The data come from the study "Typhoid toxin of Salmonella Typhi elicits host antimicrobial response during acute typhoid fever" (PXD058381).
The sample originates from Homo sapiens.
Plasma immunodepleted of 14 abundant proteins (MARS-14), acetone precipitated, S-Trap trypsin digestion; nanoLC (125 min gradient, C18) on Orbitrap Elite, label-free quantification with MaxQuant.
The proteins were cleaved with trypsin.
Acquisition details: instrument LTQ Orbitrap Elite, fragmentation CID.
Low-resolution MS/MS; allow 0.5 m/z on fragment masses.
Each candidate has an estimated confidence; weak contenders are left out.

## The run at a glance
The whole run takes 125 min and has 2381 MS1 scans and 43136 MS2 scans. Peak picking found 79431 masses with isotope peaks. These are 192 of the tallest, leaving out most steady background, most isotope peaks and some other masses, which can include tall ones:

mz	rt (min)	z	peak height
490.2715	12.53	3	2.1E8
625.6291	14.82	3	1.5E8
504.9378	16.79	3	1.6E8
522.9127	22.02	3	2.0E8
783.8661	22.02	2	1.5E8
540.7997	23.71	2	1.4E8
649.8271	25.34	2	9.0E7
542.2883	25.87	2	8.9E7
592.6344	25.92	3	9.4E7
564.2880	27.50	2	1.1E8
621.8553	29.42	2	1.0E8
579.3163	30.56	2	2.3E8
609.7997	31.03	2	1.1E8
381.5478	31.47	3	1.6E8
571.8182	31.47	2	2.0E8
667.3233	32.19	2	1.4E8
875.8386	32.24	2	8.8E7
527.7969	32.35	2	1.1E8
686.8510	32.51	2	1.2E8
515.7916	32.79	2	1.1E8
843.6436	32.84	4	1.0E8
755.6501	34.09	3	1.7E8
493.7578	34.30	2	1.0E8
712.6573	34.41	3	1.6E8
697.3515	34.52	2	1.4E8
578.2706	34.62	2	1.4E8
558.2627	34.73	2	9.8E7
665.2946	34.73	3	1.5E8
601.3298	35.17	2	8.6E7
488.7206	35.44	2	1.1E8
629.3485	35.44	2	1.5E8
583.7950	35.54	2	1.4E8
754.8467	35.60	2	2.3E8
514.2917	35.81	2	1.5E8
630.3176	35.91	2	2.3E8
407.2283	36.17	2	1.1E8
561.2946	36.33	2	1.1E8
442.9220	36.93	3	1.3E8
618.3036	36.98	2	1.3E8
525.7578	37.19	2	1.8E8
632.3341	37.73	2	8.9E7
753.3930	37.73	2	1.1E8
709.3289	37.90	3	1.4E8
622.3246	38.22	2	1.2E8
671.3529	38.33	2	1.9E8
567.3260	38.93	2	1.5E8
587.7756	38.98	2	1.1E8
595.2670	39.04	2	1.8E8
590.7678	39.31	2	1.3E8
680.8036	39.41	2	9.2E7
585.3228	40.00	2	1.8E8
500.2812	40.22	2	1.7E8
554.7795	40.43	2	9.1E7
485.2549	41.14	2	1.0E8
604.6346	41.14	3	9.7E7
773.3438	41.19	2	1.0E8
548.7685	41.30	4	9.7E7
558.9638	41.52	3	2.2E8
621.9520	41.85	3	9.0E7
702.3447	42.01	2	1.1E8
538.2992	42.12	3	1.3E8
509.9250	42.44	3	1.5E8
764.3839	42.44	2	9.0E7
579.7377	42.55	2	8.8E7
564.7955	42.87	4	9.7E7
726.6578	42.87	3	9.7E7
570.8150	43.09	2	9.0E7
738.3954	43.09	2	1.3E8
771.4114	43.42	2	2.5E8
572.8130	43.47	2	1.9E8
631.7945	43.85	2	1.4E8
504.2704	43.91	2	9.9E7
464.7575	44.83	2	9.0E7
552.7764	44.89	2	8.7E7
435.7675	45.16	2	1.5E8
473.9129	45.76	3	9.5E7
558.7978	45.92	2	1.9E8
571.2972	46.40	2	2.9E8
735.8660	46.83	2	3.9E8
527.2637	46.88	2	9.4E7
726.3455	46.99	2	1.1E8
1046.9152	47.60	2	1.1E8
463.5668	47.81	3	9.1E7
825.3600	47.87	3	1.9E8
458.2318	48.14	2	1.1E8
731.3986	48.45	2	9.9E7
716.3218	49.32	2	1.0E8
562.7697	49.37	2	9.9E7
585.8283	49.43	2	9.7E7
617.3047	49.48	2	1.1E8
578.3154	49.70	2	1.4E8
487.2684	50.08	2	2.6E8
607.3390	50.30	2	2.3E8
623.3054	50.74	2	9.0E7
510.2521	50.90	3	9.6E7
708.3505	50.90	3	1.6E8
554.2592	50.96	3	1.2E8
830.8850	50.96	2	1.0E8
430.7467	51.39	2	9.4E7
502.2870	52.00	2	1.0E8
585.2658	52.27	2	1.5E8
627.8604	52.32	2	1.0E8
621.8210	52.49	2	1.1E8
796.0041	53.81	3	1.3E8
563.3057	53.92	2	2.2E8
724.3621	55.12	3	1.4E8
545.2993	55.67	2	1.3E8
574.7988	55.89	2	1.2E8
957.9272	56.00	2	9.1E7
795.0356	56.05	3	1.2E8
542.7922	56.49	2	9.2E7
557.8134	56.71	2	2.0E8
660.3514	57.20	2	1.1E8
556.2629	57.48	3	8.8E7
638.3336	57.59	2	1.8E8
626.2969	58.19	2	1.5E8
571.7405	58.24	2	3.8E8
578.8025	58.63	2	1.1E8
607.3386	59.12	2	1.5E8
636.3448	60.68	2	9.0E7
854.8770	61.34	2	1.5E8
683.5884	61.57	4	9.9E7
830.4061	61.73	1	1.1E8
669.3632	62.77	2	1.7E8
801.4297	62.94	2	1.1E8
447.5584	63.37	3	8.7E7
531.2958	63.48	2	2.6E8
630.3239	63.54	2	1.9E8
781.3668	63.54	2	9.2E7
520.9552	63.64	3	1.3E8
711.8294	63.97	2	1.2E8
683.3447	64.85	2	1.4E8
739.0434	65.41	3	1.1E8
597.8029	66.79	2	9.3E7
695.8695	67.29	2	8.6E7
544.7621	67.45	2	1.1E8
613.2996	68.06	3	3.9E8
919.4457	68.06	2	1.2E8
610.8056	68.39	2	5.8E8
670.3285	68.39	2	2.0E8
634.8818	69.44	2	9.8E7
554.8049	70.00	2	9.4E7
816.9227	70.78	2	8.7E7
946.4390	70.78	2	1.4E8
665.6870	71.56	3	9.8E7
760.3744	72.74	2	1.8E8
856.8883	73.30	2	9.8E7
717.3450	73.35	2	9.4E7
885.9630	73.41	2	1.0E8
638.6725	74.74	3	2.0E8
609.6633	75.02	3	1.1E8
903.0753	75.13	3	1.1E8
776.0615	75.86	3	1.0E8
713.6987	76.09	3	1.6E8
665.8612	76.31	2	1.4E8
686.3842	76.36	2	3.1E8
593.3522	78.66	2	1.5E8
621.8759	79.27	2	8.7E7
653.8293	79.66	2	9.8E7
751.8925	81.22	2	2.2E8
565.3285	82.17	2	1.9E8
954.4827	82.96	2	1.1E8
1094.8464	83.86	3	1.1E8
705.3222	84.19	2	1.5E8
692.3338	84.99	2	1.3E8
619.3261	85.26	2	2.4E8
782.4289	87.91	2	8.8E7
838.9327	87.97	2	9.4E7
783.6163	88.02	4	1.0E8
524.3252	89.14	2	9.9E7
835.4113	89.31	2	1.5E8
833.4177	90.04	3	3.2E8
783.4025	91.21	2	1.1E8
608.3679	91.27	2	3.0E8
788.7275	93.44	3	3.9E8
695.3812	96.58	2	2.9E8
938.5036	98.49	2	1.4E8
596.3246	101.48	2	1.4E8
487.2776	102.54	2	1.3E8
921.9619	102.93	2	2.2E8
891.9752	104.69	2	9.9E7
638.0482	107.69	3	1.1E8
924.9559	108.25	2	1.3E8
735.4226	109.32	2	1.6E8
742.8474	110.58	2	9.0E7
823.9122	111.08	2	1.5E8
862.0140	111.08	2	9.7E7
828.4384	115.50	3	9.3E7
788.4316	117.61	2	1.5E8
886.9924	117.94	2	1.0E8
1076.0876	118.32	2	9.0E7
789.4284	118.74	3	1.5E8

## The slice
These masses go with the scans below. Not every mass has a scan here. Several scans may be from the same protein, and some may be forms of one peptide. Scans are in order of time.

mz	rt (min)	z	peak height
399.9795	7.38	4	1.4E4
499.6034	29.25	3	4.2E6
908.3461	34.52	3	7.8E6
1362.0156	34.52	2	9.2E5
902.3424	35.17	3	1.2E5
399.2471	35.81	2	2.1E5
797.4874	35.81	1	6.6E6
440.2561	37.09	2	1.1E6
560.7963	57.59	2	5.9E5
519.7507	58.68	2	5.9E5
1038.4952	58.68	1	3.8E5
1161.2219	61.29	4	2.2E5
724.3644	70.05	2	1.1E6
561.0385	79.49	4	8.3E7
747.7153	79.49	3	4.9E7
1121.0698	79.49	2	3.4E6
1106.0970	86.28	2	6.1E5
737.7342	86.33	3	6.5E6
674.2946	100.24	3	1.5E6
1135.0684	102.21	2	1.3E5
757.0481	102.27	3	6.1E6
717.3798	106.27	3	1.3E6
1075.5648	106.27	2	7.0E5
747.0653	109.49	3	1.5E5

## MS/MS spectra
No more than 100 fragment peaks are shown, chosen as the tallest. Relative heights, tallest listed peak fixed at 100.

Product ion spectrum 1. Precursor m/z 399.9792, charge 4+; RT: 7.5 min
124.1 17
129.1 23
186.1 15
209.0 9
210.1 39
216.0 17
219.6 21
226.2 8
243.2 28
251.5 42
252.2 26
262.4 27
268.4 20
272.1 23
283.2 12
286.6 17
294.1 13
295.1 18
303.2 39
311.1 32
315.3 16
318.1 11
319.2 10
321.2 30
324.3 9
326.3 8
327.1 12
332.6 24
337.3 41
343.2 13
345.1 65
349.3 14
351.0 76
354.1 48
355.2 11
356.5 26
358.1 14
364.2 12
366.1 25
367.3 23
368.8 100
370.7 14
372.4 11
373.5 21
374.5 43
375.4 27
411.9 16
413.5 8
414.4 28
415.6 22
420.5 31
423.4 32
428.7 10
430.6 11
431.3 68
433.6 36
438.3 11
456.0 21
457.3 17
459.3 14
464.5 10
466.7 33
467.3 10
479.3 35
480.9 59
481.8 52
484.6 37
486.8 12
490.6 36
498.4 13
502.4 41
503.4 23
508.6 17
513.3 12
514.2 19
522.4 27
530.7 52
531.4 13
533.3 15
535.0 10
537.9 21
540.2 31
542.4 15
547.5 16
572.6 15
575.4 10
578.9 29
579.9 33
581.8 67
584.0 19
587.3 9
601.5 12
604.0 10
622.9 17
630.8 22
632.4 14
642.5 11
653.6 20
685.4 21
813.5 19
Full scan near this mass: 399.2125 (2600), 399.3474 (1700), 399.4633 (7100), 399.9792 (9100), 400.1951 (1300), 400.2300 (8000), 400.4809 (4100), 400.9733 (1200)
Suggested sequence: KAHVSFKPTVAQQR (prob. 99%)
Interpreted peaks: 303.2 y2, 431.3 y3, 502.4 y4, 601.5 y5, 464.5 y8++, 537.9 y9++, 581.8 y10++, 337.3 b3, 262.4 b5++, 584.0 b11++

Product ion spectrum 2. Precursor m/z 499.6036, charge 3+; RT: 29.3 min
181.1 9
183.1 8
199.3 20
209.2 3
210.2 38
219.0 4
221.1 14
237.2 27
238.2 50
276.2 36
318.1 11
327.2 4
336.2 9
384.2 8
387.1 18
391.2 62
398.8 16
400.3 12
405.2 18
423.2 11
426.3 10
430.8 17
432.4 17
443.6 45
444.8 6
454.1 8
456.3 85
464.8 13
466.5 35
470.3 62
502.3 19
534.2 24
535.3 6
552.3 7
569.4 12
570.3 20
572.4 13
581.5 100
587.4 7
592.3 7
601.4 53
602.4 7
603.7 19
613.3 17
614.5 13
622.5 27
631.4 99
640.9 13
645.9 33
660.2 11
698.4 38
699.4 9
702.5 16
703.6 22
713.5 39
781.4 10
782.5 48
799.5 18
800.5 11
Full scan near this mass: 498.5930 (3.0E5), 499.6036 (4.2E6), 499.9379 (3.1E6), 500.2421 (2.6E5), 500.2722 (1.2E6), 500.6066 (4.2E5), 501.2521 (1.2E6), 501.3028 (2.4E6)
Relative to scan 1, this peptide measures about 100.10 Da lighter. Shared peaks include that scan's y4, y5 and y10++. Shifted by that mass, divided by the ion's charge: scan 1's b3 to 237.2 (b2 here), b11++ to 534.2 (b10++ here).
Suggested sequence: [Formyl]-AHVSFKPTVAQQR (prob. 80%)
Interpreted peaks: 502.3 y4, 601.4 y5, 702.5 y6, 799.5 y7, 400.3 y7++, 581.5 y10++, 237.2 b2, 336.2 b3, 423.2 b4, 570.3 b5, 698.4 b6, 534.2 b10++, 219.0 b2-H2O, 405.2 b4-H2O, 552.3 b5-H2O, 209.2 a2, 602.4 y5 isotope, 800.5 y7 isotope

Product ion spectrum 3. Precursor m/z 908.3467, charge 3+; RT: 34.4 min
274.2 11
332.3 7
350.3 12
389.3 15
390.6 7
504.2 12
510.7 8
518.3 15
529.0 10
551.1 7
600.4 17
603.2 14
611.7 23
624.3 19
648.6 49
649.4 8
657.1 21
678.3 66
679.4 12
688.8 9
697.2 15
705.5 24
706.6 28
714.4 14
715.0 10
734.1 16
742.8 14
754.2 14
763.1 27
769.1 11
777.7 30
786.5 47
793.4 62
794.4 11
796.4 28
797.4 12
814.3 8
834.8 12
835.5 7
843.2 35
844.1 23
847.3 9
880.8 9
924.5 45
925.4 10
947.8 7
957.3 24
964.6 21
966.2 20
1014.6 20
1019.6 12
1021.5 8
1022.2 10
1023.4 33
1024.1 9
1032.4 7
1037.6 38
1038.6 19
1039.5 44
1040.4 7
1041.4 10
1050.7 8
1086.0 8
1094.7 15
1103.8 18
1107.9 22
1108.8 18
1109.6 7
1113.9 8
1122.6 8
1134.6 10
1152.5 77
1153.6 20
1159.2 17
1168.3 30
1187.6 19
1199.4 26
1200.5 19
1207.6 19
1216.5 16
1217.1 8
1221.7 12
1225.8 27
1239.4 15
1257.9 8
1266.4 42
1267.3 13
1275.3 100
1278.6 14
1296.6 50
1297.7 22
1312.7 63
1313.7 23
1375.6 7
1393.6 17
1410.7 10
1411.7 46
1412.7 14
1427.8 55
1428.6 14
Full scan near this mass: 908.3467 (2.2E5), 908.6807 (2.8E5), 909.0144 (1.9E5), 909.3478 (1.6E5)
Suggested sequence: HLVC[Carbamidomethyl]NGDQDC[Carbamidomethyl]LDGSDEDDC[Carbamidomethyl]EDVR (prob. 99%)
Interpreted peaks: 274.2 y2, 389.3 y3, 518.3 y4, 678.3 y5, 793.4 y6, 1037.6 y8, 1152.5 y9, 1239.4 y10, 1296.6 y11, 1411.7 y12, 706.6 y12++, 763.1 y13++, 843.2 y14++, 964.6 y16++, 1022.2 y17++, 1050.7 y18++, 1107.9 y19++, 1187.6 y20++, 350.3 b3, 624.3 b5, 796.4 b7, 924.5 b8, 1039.5 b9, 1199.4 b10, 600.4 b10++, 1312.7 b11, 657.1 b11++, 1427.8 b12, 714.4 b12++, 742.8 b13++, 786.5 b14++, 966.2 b17++, 1023.4 b18++, 1103.8 b19++, 1168.3 b20++, 1225.8 b21++, 1275.3 b22++, 1019.6 y8-H2O, 1134.6 y9-H2O, 332.3 b3-H2O, 1021.5 b9-H2O, 705.5 b12-H2O++, 734.1 b13-H2O++, 777.7 b14-H2O++, 1014.6 b18-H2O++, 1094.7 b19-H2O++, 1159.2 b20-H2O++, 679.4 y5 isotope, 794.4 y6 isotope, 797.4 b7 isotope, 925.4 b8 isotope, 1038.6 y8 isotope, 1040.4 b9 isotope, 1153.6 y9 isotope, 1200.5 b10 isotope, 1297.7 y11 isotope, 1313.7 b11 isotope, 1412.7 y12 isotope, 1428.6 b12 isotope

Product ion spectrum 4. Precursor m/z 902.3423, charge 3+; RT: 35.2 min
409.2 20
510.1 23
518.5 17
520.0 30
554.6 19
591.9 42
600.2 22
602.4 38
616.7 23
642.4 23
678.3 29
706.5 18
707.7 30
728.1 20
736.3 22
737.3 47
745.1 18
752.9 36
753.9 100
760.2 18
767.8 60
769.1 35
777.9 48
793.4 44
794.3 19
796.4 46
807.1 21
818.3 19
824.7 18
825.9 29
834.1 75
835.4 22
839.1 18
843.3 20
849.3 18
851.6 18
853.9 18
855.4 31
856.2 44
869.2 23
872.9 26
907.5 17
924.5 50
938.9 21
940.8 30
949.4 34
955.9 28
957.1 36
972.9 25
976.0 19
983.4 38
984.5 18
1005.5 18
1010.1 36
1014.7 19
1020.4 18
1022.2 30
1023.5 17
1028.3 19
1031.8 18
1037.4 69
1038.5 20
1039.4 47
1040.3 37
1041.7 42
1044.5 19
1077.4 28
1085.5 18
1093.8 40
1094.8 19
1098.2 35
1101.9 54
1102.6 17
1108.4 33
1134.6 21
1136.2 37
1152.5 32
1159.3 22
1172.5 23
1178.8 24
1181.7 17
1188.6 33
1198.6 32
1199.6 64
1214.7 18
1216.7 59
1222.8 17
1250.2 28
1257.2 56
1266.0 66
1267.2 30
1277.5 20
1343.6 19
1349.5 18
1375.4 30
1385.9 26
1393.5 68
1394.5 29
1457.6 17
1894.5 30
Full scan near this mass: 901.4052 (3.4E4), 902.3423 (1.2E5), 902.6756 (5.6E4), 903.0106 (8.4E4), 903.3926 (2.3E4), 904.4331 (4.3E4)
Suggested sequence: HLVC[Carbamidomethyl]NGDQDC[Carbamidomethyl]LD[Dehydrated]GSDEDDC[Carbamidomethyl]EDVR (prob. 45%) / HLVC[Carbamidomethyl]NGDQDC[Carbamidomethyl]LDGSD[Dehydrated]EDDC[Carbamidomethyl]EDVR (prob. 20%) / HLVC[Carbamidomethyl]NGDQDC[Carbamidomethyl]LDGS[Dehydrated]DEDDC[Carbamidomethyl]EDVR (prob. 20%)
Positional isomers that this scan does not fully resolve.
Interpreted peaks (best match): 678.3 y5, 793.4 y6, 1037.4 y8, 1152.5 y9, 1393.5 y12, 753.9 y13++, 834.1 y14++, 1041.7 y18++, 1098.2 y19++, 1178.8 y20++, 796.4 b7, 924.5 b8, 1039.4 b9, 1199.6 b10, 600.2 b10++, 957.1 b17++, 1014.7 b18++, 1159.3 b20++, 1216.7 b21++, 1266.0 b22++, 1020.4 y8-NH3, 1005.5 b18-H2O++, 1085.5 b19-H2O++, 794.3 y6 isotope, 1038.5 y8 isotope, 1040.3 b9 isotope, 1394.5 y12 isotope

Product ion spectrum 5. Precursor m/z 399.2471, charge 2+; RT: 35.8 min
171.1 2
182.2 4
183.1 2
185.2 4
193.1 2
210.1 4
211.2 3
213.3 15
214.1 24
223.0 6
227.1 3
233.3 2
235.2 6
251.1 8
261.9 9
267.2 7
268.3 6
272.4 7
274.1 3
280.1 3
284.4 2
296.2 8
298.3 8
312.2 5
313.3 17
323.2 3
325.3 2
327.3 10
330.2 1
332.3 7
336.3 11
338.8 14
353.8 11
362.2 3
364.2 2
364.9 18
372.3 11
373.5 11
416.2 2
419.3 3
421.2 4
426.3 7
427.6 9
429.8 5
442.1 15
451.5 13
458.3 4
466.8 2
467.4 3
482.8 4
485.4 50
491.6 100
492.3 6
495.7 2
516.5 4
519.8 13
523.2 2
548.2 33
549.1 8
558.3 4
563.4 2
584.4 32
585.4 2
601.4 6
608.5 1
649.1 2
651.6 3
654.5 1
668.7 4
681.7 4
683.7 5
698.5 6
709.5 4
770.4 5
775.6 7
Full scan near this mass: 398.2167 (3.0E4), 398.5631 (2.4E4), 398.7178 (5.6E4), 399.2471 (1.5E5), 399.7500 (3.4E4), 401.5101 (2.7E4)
Suggested sequence: VNVLPGAK (prob. 99%)
Interpreted peaks: 372.3 y4, 485.4 y5, 584.4 y6, 698.5 y7, 214.1 b2, 313.3 b3, 426.3 b4, 651.6 b7, 296.2 b3-NH3, 563.4 b6-NH3, 585.4 y6 isotope

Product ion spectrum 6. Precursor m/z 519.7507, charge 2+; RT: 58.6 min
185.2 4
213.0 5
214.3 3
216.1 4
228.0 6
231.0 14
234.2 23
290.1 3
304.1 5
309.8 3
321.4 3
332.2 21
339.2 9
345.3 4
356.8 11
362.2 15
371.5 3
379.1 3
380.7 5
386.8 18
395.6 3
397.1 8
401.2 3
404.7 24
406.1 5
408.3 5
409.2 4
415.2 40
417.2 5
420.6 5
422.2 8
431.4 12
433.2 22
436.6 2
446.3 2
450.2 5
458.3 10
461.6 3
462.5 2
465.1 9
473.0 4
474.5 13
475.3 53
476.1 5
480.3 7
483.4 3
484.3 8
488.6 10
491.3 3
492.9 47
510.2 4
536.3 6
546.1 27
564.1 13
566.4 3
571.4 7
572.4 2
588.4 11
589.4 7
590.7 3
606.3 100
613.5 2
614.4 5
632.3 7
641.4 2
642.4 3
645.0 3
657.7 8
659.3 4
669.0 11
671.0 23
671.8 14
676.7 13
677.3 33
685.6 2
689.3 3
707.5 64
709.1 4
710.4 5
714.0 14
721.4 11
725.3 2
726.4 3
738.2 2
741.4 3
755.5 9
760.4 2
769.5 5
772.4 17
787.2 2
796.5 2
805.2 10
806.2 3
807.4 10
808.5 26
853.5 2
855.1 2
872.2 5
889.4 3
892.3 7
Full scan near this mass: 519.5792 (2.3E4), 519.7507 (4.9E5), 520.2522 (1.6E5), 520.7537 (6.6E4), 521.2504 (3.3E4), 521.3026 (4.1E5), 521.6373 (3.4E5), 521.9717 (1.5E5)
Suggested sequence: [Formyl]-MATTMIQSK (prob. 90%)
Interpreted peaks: 234.2 y2, 362.2 y3, 475.3 y4, 606.3 y5, 707.5 y6, 808.5 y7, 404.7 y7++, 231.0 b2, 332.2 b3, 433.2 b4, 564.1 b5, 677.3 b6, 892.3 b8, 216.1 y2-H2O, 689.3 y6-H2O, 213.0 b2-H2O, 415.2 b4-H2O, 659.3 b6-H2O, 304.1 a3, 476.1 y4 isotope

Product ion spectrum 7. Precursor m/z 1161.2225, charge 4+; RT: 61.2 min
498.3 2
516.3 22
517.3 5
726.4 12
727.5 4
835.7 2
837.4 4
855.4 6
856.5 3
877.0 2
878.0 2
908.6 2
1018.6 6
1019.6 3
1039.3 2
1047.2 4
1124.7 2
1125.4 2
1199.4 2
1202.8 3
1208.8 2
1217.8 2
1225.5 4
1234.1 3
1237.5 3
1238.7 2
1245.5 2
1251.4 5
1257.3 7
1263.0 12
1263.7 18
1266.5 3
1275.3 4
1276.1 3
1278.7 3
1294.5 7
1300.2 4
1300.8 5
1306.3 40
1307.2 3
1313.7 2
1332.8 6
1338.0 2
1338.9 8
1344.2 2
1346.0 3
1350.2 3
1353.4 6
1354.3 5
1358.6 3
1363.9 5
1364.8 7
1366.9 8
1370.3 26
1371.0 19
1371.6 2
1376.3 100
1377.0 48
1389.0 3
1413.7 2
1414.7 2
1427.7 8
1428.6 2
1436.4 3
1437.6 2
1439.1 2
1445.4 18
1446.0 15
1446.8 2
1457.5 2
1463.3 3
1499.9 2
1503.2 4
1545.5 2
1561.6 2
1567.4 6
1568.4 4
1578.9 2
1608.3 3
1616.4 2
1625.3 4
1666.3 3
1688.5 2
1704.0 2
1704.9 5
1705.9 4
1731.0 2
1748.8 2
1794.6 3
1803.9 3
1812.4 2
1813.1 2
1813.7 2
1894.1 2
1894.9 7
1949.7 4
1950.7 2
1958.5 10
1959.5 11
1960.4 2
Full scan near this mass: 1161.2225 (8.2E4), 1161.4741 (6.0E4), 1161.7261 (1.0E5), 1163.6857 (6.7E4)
Suggested sequence: HLVC[Carbamidomethyl]NGDQDC[Carbamidomethyl]LDGSDEDDC[Carbamidomethyl]EDVRAIDEDC[Carbamidomethyl]SQYEPIPGSQK picked at isotope +1 (prob. 15%) / HLVC[Carbamidomethyl]NGDQDC[Carbamidomethyl]LDGSDEDDC[Carbamidomethyl]EDVR[Deamidated]AIDEDC[Carbamidomethyl]SQYEPIPGSQK (prob. 15%) / HLVC[Carbamidomethyl]N[Deamidated]GDQDC[Carbamidomethyl]LDGSDEDDC[Carbamidomethyl]EDVRAIDEDC[Carbamidomethyl]SQYEPIPGSQK (prob. 10%)
Interpreted peaks (best match): 516.3 y5, 726.4 y7, 855.4 y8, 1018.6 y9, 1413.7 y24++, 1199.4 b10, 1427.7 b12, 1225.5 b21++, 1445.4 b25++, 1263.0 b32+++, 1958.5 b33++, 1376.3 b35+++, 837.4 y8-H2O, 1294.5 b11-H2O, 517.3 y5 isotope, 727.5 y7 isotope, 856.5 y8 isotope, 1019.6 y9 isotope, 1428.6 b12 isotope

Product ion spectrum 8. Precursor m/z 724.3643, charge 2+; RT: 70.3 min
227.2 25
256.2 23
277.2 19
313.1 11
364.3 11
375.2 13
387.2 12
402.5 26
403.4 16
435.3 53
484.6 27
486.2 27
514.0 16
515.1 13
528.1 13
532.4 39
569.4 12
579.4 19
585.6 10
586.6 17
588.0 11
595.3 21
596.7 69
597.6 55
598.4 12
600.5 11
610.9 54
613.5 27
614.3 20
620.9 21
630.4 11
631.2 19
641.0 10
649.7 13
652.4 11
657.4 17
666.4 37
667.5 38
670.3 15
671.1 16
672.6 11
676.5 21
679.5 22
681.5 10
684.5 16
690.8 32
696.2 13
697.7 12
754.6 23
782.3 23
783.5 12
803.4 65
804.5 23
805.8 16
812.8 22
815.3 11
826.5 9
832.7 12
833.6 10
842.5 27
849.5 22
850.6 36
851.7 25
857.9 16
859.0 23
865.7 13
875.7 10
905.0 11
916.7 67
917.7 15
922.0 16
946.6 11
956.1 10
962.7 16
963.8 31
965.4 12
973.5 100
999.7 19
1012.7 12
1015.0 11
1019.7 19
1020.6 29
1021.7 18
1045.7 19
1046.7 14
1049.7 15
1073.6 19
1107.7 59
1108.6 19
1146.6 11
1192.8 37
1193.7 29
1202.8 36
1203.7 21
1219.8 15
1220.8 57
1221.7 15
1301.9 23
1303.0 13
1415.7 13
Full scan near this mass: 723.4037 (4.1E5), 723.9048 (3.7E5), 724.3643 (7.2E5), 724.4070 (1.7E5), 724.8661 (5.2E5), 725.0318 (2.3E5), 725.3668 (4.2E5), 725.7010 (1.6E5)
Suggested sequence: [Formyl]-VQFELHYQEVK (prob. 65%)
Interpreted peaks: 666.4 y5, 803.4 y6, 402.5 y6++, 916.7 y7, 1045.7 y8, 1192.8 y9, 596.7 y9++, 256.2 b2, 532.4 b4, 1073.6 b8, 1202.8 b9, 1301.9 b10, 375.2 y3 or a3, 804.5 y6 isotope, 917.7 y7 isotope, 1046.7 y8 isotope, 1193.7 y9 isotope, 1203.7 b9 isotope, 1303.0 b10 isotope

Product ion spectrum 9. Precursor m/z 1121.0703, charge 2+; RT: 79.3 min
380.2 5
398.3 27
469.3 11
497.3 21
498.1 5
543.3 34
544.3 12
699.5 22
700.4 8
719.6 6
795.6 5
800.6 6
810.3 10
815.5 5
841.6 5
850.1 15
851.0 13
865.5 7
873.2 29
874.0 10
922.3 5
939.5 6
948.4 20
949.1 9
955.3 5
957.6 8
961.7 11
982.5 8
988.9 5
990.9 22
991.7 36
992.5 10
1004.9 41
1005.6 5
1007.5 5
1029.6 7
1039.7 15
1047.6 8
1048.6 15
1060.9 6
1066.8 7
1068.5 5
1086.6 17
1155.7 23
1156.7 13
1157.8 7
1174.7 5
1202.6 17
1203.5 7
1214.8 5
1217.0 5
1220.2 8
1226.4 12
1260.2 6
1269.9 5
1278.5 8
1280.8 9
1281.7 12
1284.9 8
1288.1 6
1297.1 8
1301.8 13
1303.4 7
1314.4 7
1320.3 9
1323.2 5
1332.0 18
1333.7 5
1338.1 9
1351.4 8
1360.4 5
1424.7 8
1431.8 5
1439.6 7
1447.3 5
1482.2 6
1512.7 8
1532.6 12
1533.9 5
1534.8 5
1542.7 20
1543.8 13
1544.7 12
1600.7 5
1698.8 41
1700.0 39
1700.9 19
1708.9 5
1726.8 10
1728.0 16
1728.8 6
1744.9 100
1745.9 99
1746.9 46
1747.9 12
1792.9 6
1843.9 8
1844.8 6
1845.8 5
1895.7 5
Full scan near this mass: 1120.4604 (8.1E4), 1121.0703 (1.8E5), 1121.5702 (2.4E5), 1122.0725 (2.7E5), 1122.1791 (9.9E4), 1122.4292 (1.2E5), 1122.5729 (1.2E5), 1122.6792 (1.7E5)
Suggested sequence: FLHVPDTFEGHFDGVPVISK (prob. 99%)
Interpreted peaks: 543.3 y5, 699.5 y7, 961.7 y9, 1155.7 y11, 1431.8 y13, 1532.6 y14, 1744.9 y16, 873.2 y16++, 1843.9 y17, 1047.6 y19++, 398.3 b3, 497.3 b4, 810.3 b7, 957.6 b8, 1086.6 b9, 1542.7 b13, 1698.8 b15, 850.1 b15++, 1004.9 b18++, 1726.8 y16-H2O, 380.2 b3-H2O, 939.5 b8-H2O, 1068.5 b9-H2O, 469.3 a4, 544.3 y5 isotope, 700.4 y7 isotope, 1156.7 y11 isotope, 1543.8 b13 isotope, 1745.9 y16 isotope, 1844.8 y17 isotope

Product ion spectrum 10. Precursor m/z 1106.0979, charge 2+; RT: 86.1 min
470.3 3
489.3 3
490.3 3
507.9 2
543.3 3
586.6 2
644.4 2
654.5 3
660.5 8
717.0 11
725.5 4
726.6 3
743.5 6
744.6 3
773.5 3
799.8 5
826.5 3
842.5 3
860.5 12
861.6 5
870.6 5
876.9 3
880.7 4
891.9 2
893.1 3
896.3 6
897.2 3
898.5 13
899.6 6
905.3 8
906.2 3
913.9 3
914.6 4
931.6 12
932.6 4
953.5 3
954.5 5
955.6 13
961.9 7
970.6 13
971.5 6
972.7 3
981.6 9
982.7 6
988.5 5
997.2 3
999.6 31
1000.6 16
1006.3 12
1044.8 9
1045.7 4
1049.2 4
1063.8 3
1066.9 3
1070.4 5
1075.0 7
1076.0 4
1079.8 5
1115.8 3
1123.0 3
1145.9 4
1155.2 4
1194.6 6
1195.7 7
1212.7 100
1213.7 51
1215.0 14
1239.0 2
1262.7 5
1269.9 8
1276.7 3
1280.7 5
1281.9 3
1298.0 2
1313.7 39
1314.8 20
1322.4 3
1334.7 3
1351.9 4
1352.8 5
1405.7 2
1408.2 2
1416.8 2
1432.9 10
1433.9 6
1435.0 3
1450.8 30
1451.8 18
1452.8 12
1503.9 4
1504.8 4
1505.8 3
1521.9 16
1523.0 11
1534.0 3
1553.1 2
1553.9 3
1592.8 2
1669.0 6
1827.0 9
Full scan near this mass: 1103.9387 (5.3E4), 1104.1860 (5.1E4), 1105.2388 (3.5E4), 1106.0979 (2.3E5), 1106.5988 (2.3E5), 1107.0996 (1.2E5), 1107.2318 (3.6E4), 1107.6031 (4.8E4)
Suggested sequence: SLALGTFAHTPALASLGLSNNR (prob. 99%)
Interpreted peaks: 490.3 y4, 660.5 y6, 773.5 y7, 860.5 y8, 931.6 y9, 1044.8 y10, 1115.8 y11, 1212.7 y12, 1313.7 y13, 1450.8 y14, 1521.9 y15, 1669.0 y16, 1827.0 y18, 970.6 y19++, 1006.3 y20++, 543.3 b6, 898.5 b9, 999.6 b10, 1280.7 b13, 1351.9 b14, 842.5 y8-H2O, 1195.7 y12-NH3, 1432.9 y14-H2O, 717.0 y14-H2O++, 1503.9 y15-H2O, 743.5 b8-H2O, 880.7 b9-H2O, 981.6 b10-H2O, 1262.7 b13-H2O, 1534.0 b16-H2O, 870.6 a9, 905.3 b19++ or y18-H2O++, 744.6 b8-H2O isotope, 861.6 y8 isotope, 899.6 b9 isotope, 932.6 y9 isotope, 982.7 b10-H2O isotope, 1000.6 b10 isotope, 1045.7 y10 isotope, 1213.7 y12 isotope, 1281.9 b13 isotope, 1314.8 y13 isotope, 1451.8 y14 isotope, 1523.0 y15 isotope

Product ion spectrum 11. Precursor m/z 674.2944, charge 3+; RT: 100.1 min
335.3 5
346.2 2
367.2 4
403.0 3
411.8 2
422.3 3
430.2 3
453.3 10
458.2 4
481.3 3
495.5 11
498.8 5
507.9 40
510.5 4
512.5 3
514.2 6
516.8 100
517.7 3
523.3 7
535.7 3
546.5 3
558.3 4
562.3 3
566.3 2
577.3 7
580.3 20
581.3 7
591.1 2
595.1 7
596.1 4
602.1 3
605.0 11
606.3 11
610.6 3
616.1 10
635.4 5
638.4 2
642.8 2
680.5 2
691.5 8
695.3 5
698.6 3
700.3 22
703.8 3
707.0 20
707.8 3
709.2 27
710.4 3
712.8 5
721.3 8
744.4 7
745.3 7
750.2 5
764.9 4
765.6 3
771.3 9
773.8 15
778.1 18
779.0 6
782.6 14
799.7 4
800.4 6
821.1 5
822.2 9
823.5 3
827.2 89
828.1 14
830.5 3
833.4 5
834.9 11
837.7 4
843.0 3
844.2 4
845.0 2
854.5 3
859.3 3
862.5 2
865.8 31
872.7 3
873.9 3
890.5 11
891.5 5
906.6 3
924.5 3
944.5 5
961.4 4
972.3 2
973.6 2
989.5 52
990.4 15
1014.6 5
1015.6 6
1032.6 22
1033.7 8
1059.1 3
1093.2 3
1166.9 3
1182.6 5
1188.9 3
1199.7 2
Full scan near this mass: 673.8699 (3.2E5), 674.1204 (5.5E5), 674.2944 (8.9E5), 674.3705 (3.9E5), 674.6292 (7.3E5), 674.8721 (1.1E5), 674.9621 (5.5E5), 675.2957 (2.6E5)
Suggested sequence: C[Pyro-carbamidomethyl]GPC[Carbamidomethyl]FNNGVPILEGTSC[Carbamidomethyl]R (prob. 70%)
Interpreted peaks: 335.3 y2, 422.3 y3, 523.3 y4, 580.3 y5, 822.2 y7, 1032.6 y9, 516.8 y9++, 782.6 y14++, 458.2 b4, 833.4 b7, 890.5 b8, 989.5 b9, 495.5 b9++, 507.9 y9-H2O++, 834.9 b16-H2O++, 709.2 y6 or y13++, 581.3 y5 isotope, 891.5 b8 isotope, 990.4 b9 isotope, 1033.7 y9 isotope

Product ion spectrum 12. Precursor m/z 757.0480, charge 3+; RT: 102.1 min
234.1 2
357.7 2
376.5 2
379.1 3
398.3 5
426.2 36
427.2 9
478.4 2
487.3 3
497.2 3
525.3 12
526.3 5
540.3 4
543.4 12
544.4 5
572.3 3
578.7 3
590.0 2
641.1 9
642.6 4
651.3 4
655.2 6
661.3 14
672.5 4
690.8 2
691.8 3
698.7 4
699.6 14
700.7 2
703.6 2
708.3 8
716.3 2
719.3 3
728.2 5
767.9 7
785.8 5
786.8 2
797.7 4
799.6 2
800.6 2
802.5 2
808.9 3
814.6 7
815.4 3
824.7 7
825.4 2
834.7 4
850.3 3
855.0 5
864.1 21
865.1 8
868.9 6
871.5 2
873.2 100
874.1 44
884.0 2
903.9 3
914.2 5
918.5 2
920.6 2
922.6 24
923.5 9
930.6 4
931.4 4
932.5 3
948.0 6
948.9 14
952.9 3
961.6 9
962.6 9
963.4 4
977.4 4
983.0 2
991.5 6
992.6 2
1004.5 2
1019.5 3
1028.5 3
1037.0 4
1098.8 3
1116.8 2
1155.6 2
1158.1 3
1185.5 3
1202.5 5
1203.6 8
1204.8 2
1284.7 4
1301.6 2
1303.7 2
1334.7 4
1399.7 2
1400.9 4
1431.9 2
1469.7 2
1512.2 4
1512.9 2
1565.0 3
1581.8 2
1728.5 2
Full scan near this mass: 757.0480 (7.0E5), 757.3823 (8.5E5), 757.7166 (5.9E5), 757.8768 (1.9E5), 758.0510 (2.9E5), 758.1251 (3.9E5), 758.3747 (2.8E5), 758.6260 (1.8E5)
Against scan 9, the neutral mass is about 28.00 Da heavier. Shared peaks include scan 9's y5, y7, y9, y11, y13 and y16++. Moved by the same mass: that scan's b3 to 426.2, b4 to 525.3.
Suggested sequence: [Formyl]-FLHVPDTFEGHFDGVPVISK (prob. 85%)
Interpreted peaks: 234.1 y2, 543.4 y5, 699.6 y7, 961.6 y9, 1155.6 y11, 1284.7 y12, 1431.9 y13, 873.2 y16++, 922.6 y17++, 661.3 y18+++, 426.2 b3, 525.3 b4, 398.3 a3, 864.1 b15++ or y16-H2O++, 427.2 b3 isotope, 526.3 b4 isotope, 544.4 y5 isotope, 700.7 y7 isotope

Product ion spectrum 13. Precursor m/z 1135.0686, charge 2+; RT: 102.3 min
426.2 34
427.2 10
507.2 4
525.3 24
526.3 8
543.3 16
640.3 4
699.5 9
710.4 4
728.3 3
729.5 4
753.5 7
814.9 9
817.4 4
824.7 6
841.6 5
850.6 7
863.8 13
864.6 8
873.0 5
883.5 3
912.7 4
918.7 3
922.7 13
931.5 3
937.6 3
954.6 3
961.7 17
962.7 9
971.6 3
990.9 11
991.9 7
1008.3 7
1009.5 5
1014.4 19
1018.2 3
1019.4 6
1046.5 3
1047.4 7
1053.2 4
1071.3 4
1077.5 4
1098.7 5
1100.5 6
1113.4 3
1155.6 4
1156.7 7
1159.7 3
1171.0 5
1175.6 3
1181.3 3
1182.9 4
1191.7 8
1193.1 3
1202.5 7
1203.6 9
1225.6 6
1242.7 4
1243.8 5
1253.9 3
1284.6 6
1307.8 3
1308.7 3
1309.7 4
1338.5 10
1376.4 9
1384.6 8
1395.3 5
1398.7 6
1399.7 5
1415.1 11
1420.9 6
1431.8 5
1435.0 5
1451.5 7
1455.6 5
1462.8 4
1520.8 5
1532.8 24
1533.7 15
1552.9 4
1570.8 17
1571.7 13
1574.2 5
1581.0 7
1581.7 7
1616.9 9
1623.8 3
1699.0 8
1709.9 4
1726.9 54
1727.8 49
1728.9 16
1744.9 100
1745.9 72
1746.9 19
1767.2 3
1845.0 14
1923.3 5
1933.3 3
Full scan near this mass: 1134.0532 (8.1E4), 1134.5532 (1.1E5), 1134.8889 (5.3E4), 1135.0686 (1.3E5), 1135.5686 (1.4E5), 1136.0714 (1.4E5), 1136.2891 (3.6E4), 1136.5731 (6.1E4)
Same neutral mass as scan 12, in a different charge state and at about the same time. Recurring here: scan 12's y5, y7, y9, y11, y12, y13, y16++ and y17++.
Suggested sequence: [Formyl]-FLHVPDTFEGHFDGVPVISK (prob. 85%)
Interpreted peaks: 543.3 y5, 699.5 y7, 961.7 y9, 1098.7 y10, 1155.6 y11, 1284.6 y12, 1431.8 y13, 1532.8 y14, 1744.9 y16, 873.0 y16++, 922.7 y17++, 990.9 y18++, 426.2 b3, 525.3 b4, 1308.7 b11, 1455.6 b12, 1570.8 b13, 1726.9 b15, 507.2 b4-H2O, 1552.9 b13-H2O, 863.8 b15++ or y16-H2O++, 427.2 b3 isotope, 526.3 b4 isotope, 962.7 y9 isotope, 1533.7 y14 isotope, 1571.7 b13 isotope, 1727.8 b15 isotope, 1745.9 y16 isotope

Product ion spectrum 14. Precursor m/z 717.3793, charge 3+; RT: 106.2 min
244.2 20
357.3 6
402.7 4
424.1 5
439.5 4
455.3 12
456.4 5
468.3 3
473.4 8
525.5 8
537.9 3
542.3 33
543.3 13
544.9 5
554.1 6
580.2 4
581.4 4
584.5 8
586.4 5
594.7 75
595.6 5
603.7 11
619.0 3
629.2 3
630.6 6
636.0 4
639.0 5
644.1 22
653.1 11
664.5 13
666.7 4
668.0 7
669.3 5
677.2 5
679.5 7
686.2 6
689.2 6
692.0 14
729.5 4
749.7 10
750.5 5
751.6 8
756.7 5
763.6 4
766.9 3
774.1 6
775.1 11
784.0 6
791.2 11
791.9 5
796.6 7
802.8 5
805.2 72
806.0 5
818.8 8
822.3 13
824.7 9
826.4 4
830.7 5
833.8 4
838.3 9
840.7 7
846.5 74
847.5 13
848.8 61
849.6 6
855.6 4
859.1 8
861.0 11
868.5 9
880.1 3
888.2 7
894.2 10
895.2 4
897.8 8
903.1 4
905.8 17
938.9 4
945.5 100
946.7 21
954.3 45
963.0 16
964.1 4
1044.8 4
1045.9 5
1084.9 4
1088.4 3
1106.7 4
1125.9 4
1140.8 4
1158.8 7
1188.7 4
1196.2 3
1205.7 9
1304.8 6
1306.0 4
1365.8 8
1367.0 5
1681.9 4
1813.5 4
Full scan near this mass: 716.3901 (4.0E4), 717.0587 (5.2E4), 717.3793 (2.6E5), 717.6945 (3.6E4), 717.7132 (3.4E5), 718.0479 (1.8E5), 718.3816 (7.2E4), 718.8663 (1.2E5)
Suggested sequence: [Formyl]-VVNNSPQPQNVVFDVQIPK (prob. 75%)
Interpreted peaks: 244.2 y2, 357.3 y3, 584.5 y5, 846.5 y7, 945.5 y8, 473.4 y8++, 1044.8 y9, 1158.8 y10, 756.7 y13++, 805.2 y14++, 848.8 y15++, 905.8 y16++, 963.0 y17++, 455.3 b4, 542.3 b5, 1106.7 b10, 1205.7 b11, 603.7 b11++, 1304.8 b12, 653.1 b12++, 784.0 b14++, 897.8 b16++, 954.3 b17++, 468.3 y4-NH3, 1365.8 y12-H2O, 544.9 b10-H2O++, 1188.7 b11-NH3, 594.7 b11-H2O++, 775.1 b14-H2O++, 824.7 b15-H2O++, 644.1 y11++ or b12-H2O++, 456.4 b4 isotope, 543.3 b5 isotope, 847.5 y7 isotope, 946.7 y8 isotope

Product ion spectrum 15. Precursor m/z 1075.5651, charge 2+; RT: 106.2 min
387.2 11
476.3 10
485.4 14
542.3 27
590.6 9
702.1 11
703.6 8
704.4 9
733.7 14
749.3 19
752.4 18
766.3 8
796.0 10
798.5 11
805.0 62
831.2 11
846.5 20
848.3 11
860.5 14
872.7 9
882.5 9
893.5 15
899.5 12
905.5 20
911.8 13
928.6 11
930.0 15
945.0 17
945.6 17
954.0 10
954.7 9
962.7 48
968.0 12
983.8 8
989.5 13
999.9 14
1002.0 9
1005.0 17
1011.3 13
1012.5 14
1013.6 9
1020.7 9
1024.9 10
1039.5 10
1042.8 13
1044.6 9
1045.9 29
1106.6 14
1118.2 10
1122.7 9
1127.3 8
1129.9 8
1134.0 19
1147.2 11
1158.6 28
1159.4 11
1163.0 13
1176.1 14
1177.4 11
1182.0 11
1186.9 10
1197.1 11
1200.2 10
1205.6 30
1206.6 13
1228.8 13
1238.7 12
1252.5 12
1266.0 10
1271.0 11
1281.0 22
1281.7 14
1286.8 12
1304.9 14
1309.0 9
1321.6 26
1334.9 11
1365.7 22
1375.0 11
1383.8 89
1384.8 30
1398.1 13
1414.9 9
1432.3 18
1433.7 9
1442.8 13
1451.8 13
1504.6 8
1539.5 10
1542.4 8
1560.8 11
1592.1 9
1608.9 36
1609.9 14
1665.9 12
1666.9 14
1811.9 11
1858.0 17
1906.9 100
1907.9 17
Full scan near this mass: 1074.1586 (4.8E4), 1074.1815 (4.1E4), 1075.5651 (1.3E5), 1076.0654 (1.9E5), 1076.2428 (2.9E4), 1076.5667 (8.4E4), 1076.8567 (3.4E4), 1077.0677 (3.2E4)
Suggested sequence: no peptide assigned

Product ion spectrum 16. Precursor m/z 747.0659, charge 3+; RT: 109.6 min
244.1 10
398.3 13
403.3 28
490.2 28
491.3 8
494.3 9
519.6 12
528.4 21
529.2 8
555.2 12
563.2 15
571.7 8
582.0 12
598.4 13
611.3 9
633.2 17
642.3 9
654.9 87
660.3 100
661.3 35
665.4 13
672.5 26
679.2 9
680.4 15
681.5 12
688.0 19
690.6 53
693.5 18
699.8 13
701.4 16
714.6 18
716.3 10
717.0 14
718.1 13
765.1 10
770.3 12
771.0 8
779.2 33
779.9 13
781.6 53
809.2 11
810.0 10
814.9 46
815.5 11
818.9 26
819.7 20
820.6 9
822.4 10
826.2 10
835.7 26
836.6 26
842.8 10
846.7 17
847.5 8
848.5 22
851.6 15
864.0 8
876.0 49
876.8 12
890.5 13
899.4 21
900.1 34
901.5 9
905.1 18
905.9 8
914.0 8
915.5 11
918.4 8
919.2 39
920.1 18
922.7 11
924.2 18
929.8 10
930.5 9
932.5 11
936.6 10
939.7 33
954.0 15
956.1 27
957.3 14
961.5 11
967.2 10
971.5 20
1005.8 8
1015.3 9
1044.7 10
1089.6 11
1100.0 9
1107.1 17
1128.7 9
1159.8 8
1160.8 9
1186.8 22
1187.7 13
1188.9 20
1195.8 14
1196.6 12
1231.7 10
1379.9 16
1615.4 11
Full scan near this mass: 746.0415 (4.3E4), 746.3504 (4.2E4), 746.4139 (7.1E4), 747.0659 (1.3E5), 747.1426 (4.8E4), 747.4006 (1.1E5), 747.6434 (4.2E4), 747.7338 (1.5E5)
Compared with scan 10, the neutral mass is about 27.99 Da heavier. The peaks in common include scan 10's y4, y6 and y10. Shifted by that mass: scan 10's b14 to 1379.9.
Suggested sequence: [Formyl]-SLALGTFAHTPALASLGLSNNR (prob. 80%)
Interpreted peaks: 403.3 y3, 490.2 y4, 660.3 y6, 1044.7 y10, 914.0 y18++, 1005.8 y20++, 1195.8 b12, 654.9 b13++, 1379.9 b14, 690.6 b14++, 818.9 b17++, 919.2 b19++, 642.3 y6-H2O, 781.6 b16-H2O++, 491.3 y4 isotope, 661.3 y6 isotope, 1196.6 b12 isotope

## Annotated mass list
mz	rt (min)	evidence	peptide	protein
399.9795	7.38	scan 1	KAHVSFKPTVAQQR	ITIH2
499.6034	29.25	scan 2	[Formyl]-AHVSFKPTVAQQR (uncertain)	ITIH2, if the peptide is right
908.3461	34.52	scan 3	HLVC[Carbamidomethyl]NGDQDC[Carbamidomethyl]LDGSDEDDC[Carbamidomethyl]EDVR	C8A
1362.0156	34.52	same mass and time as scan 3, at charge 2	HLVC[Carbamidomethyl]NGDQDC[Carbamidomethyl]LDGSDEDDC[Carbamidomethyl]EDVR	C8A
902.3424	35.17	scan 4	HLVC[Carbamidomethyl]NGDQDC[Carbamidomethyl]LD[Dehydrated]GSDEDDC[Carbamidomethyl]EDVR (site uncertain)	C8A
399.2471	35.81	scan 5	VNVLPGAK	ITIH2
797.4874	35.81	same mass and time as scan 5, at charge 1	VNVLPGAK	ITIH2
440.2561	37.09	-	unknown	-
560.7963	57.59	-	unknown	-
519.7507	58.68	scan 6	[Formyl]-MATTMIQSK	ITIH2
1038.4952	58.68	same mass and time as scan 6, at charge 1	[Formyl]-MATTMIQSK	ITIH2
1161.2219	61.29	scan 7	HLVC[Carbamidomethyl]NGDQDC[Carbamidomethyl]LDGSDEDDC[Carbamidomethyl]EDVRAIDEDC[Carbamidomethyl]SQYEPIPGSQK picked at isotope +1 (only a guess)	C8A, if the peptide is right
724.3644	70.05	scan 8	[Formyl]-VQFELHYQEVK (uncertain)	ITIH2, if the peptide is right
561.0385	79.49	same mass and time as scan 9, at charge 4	FLHVPDTFEGHFDGVPVISK	ITIH2
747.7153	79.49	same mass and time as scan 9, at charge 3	FLHVPDTFEGHFDGVPVISK	ITIH2
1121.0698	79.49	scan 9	FLHVPDTFEGHFDGVPVISK	ITIH2
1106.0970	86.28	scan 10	SLALGTFAHTPALASLGLSNNR	IGFALS
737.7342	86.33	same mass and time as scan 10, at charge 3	SLALGTFAHTPALASLGLSNNR	IGFALS
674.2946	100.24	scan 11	C[Pyro-carbamidomethyl]GPC[Carbamidomethyl]FNNGVPILEGTSC[Carbamidomethyl]R (uncertain)	C8A, if the peptide is right
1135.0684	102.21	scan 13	[Formyl]-FLHVPDTFEGHFDGVPVISK	ITIH2
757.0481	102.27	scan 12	[Formyl]-FLHVPDTFEGHFDGVPVISK	ITIH2
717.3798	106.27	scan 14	[Formyl]-VVNNSPQPQNVVFDVQIPK (uncertain)	ITIH2, if the peptide is right
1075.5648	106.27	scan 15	unknown	-
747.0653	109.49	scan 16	[Formyl]-SLALGTFAHTPALASLGLSNNR (uncertain)	IGFALS, if the peptide is right

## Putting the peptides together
- Scans 1, 5, 6, 9, 12 and 13: 4 peptides of Inter-alpha-trypsin inhibitor heavy chain H2 (ITIH2, P19823). These scans cover residues 85-93, 169-176, 223-242 and 246-259 of its 946 residues. Scans 2, 8 and 14 may belong here too.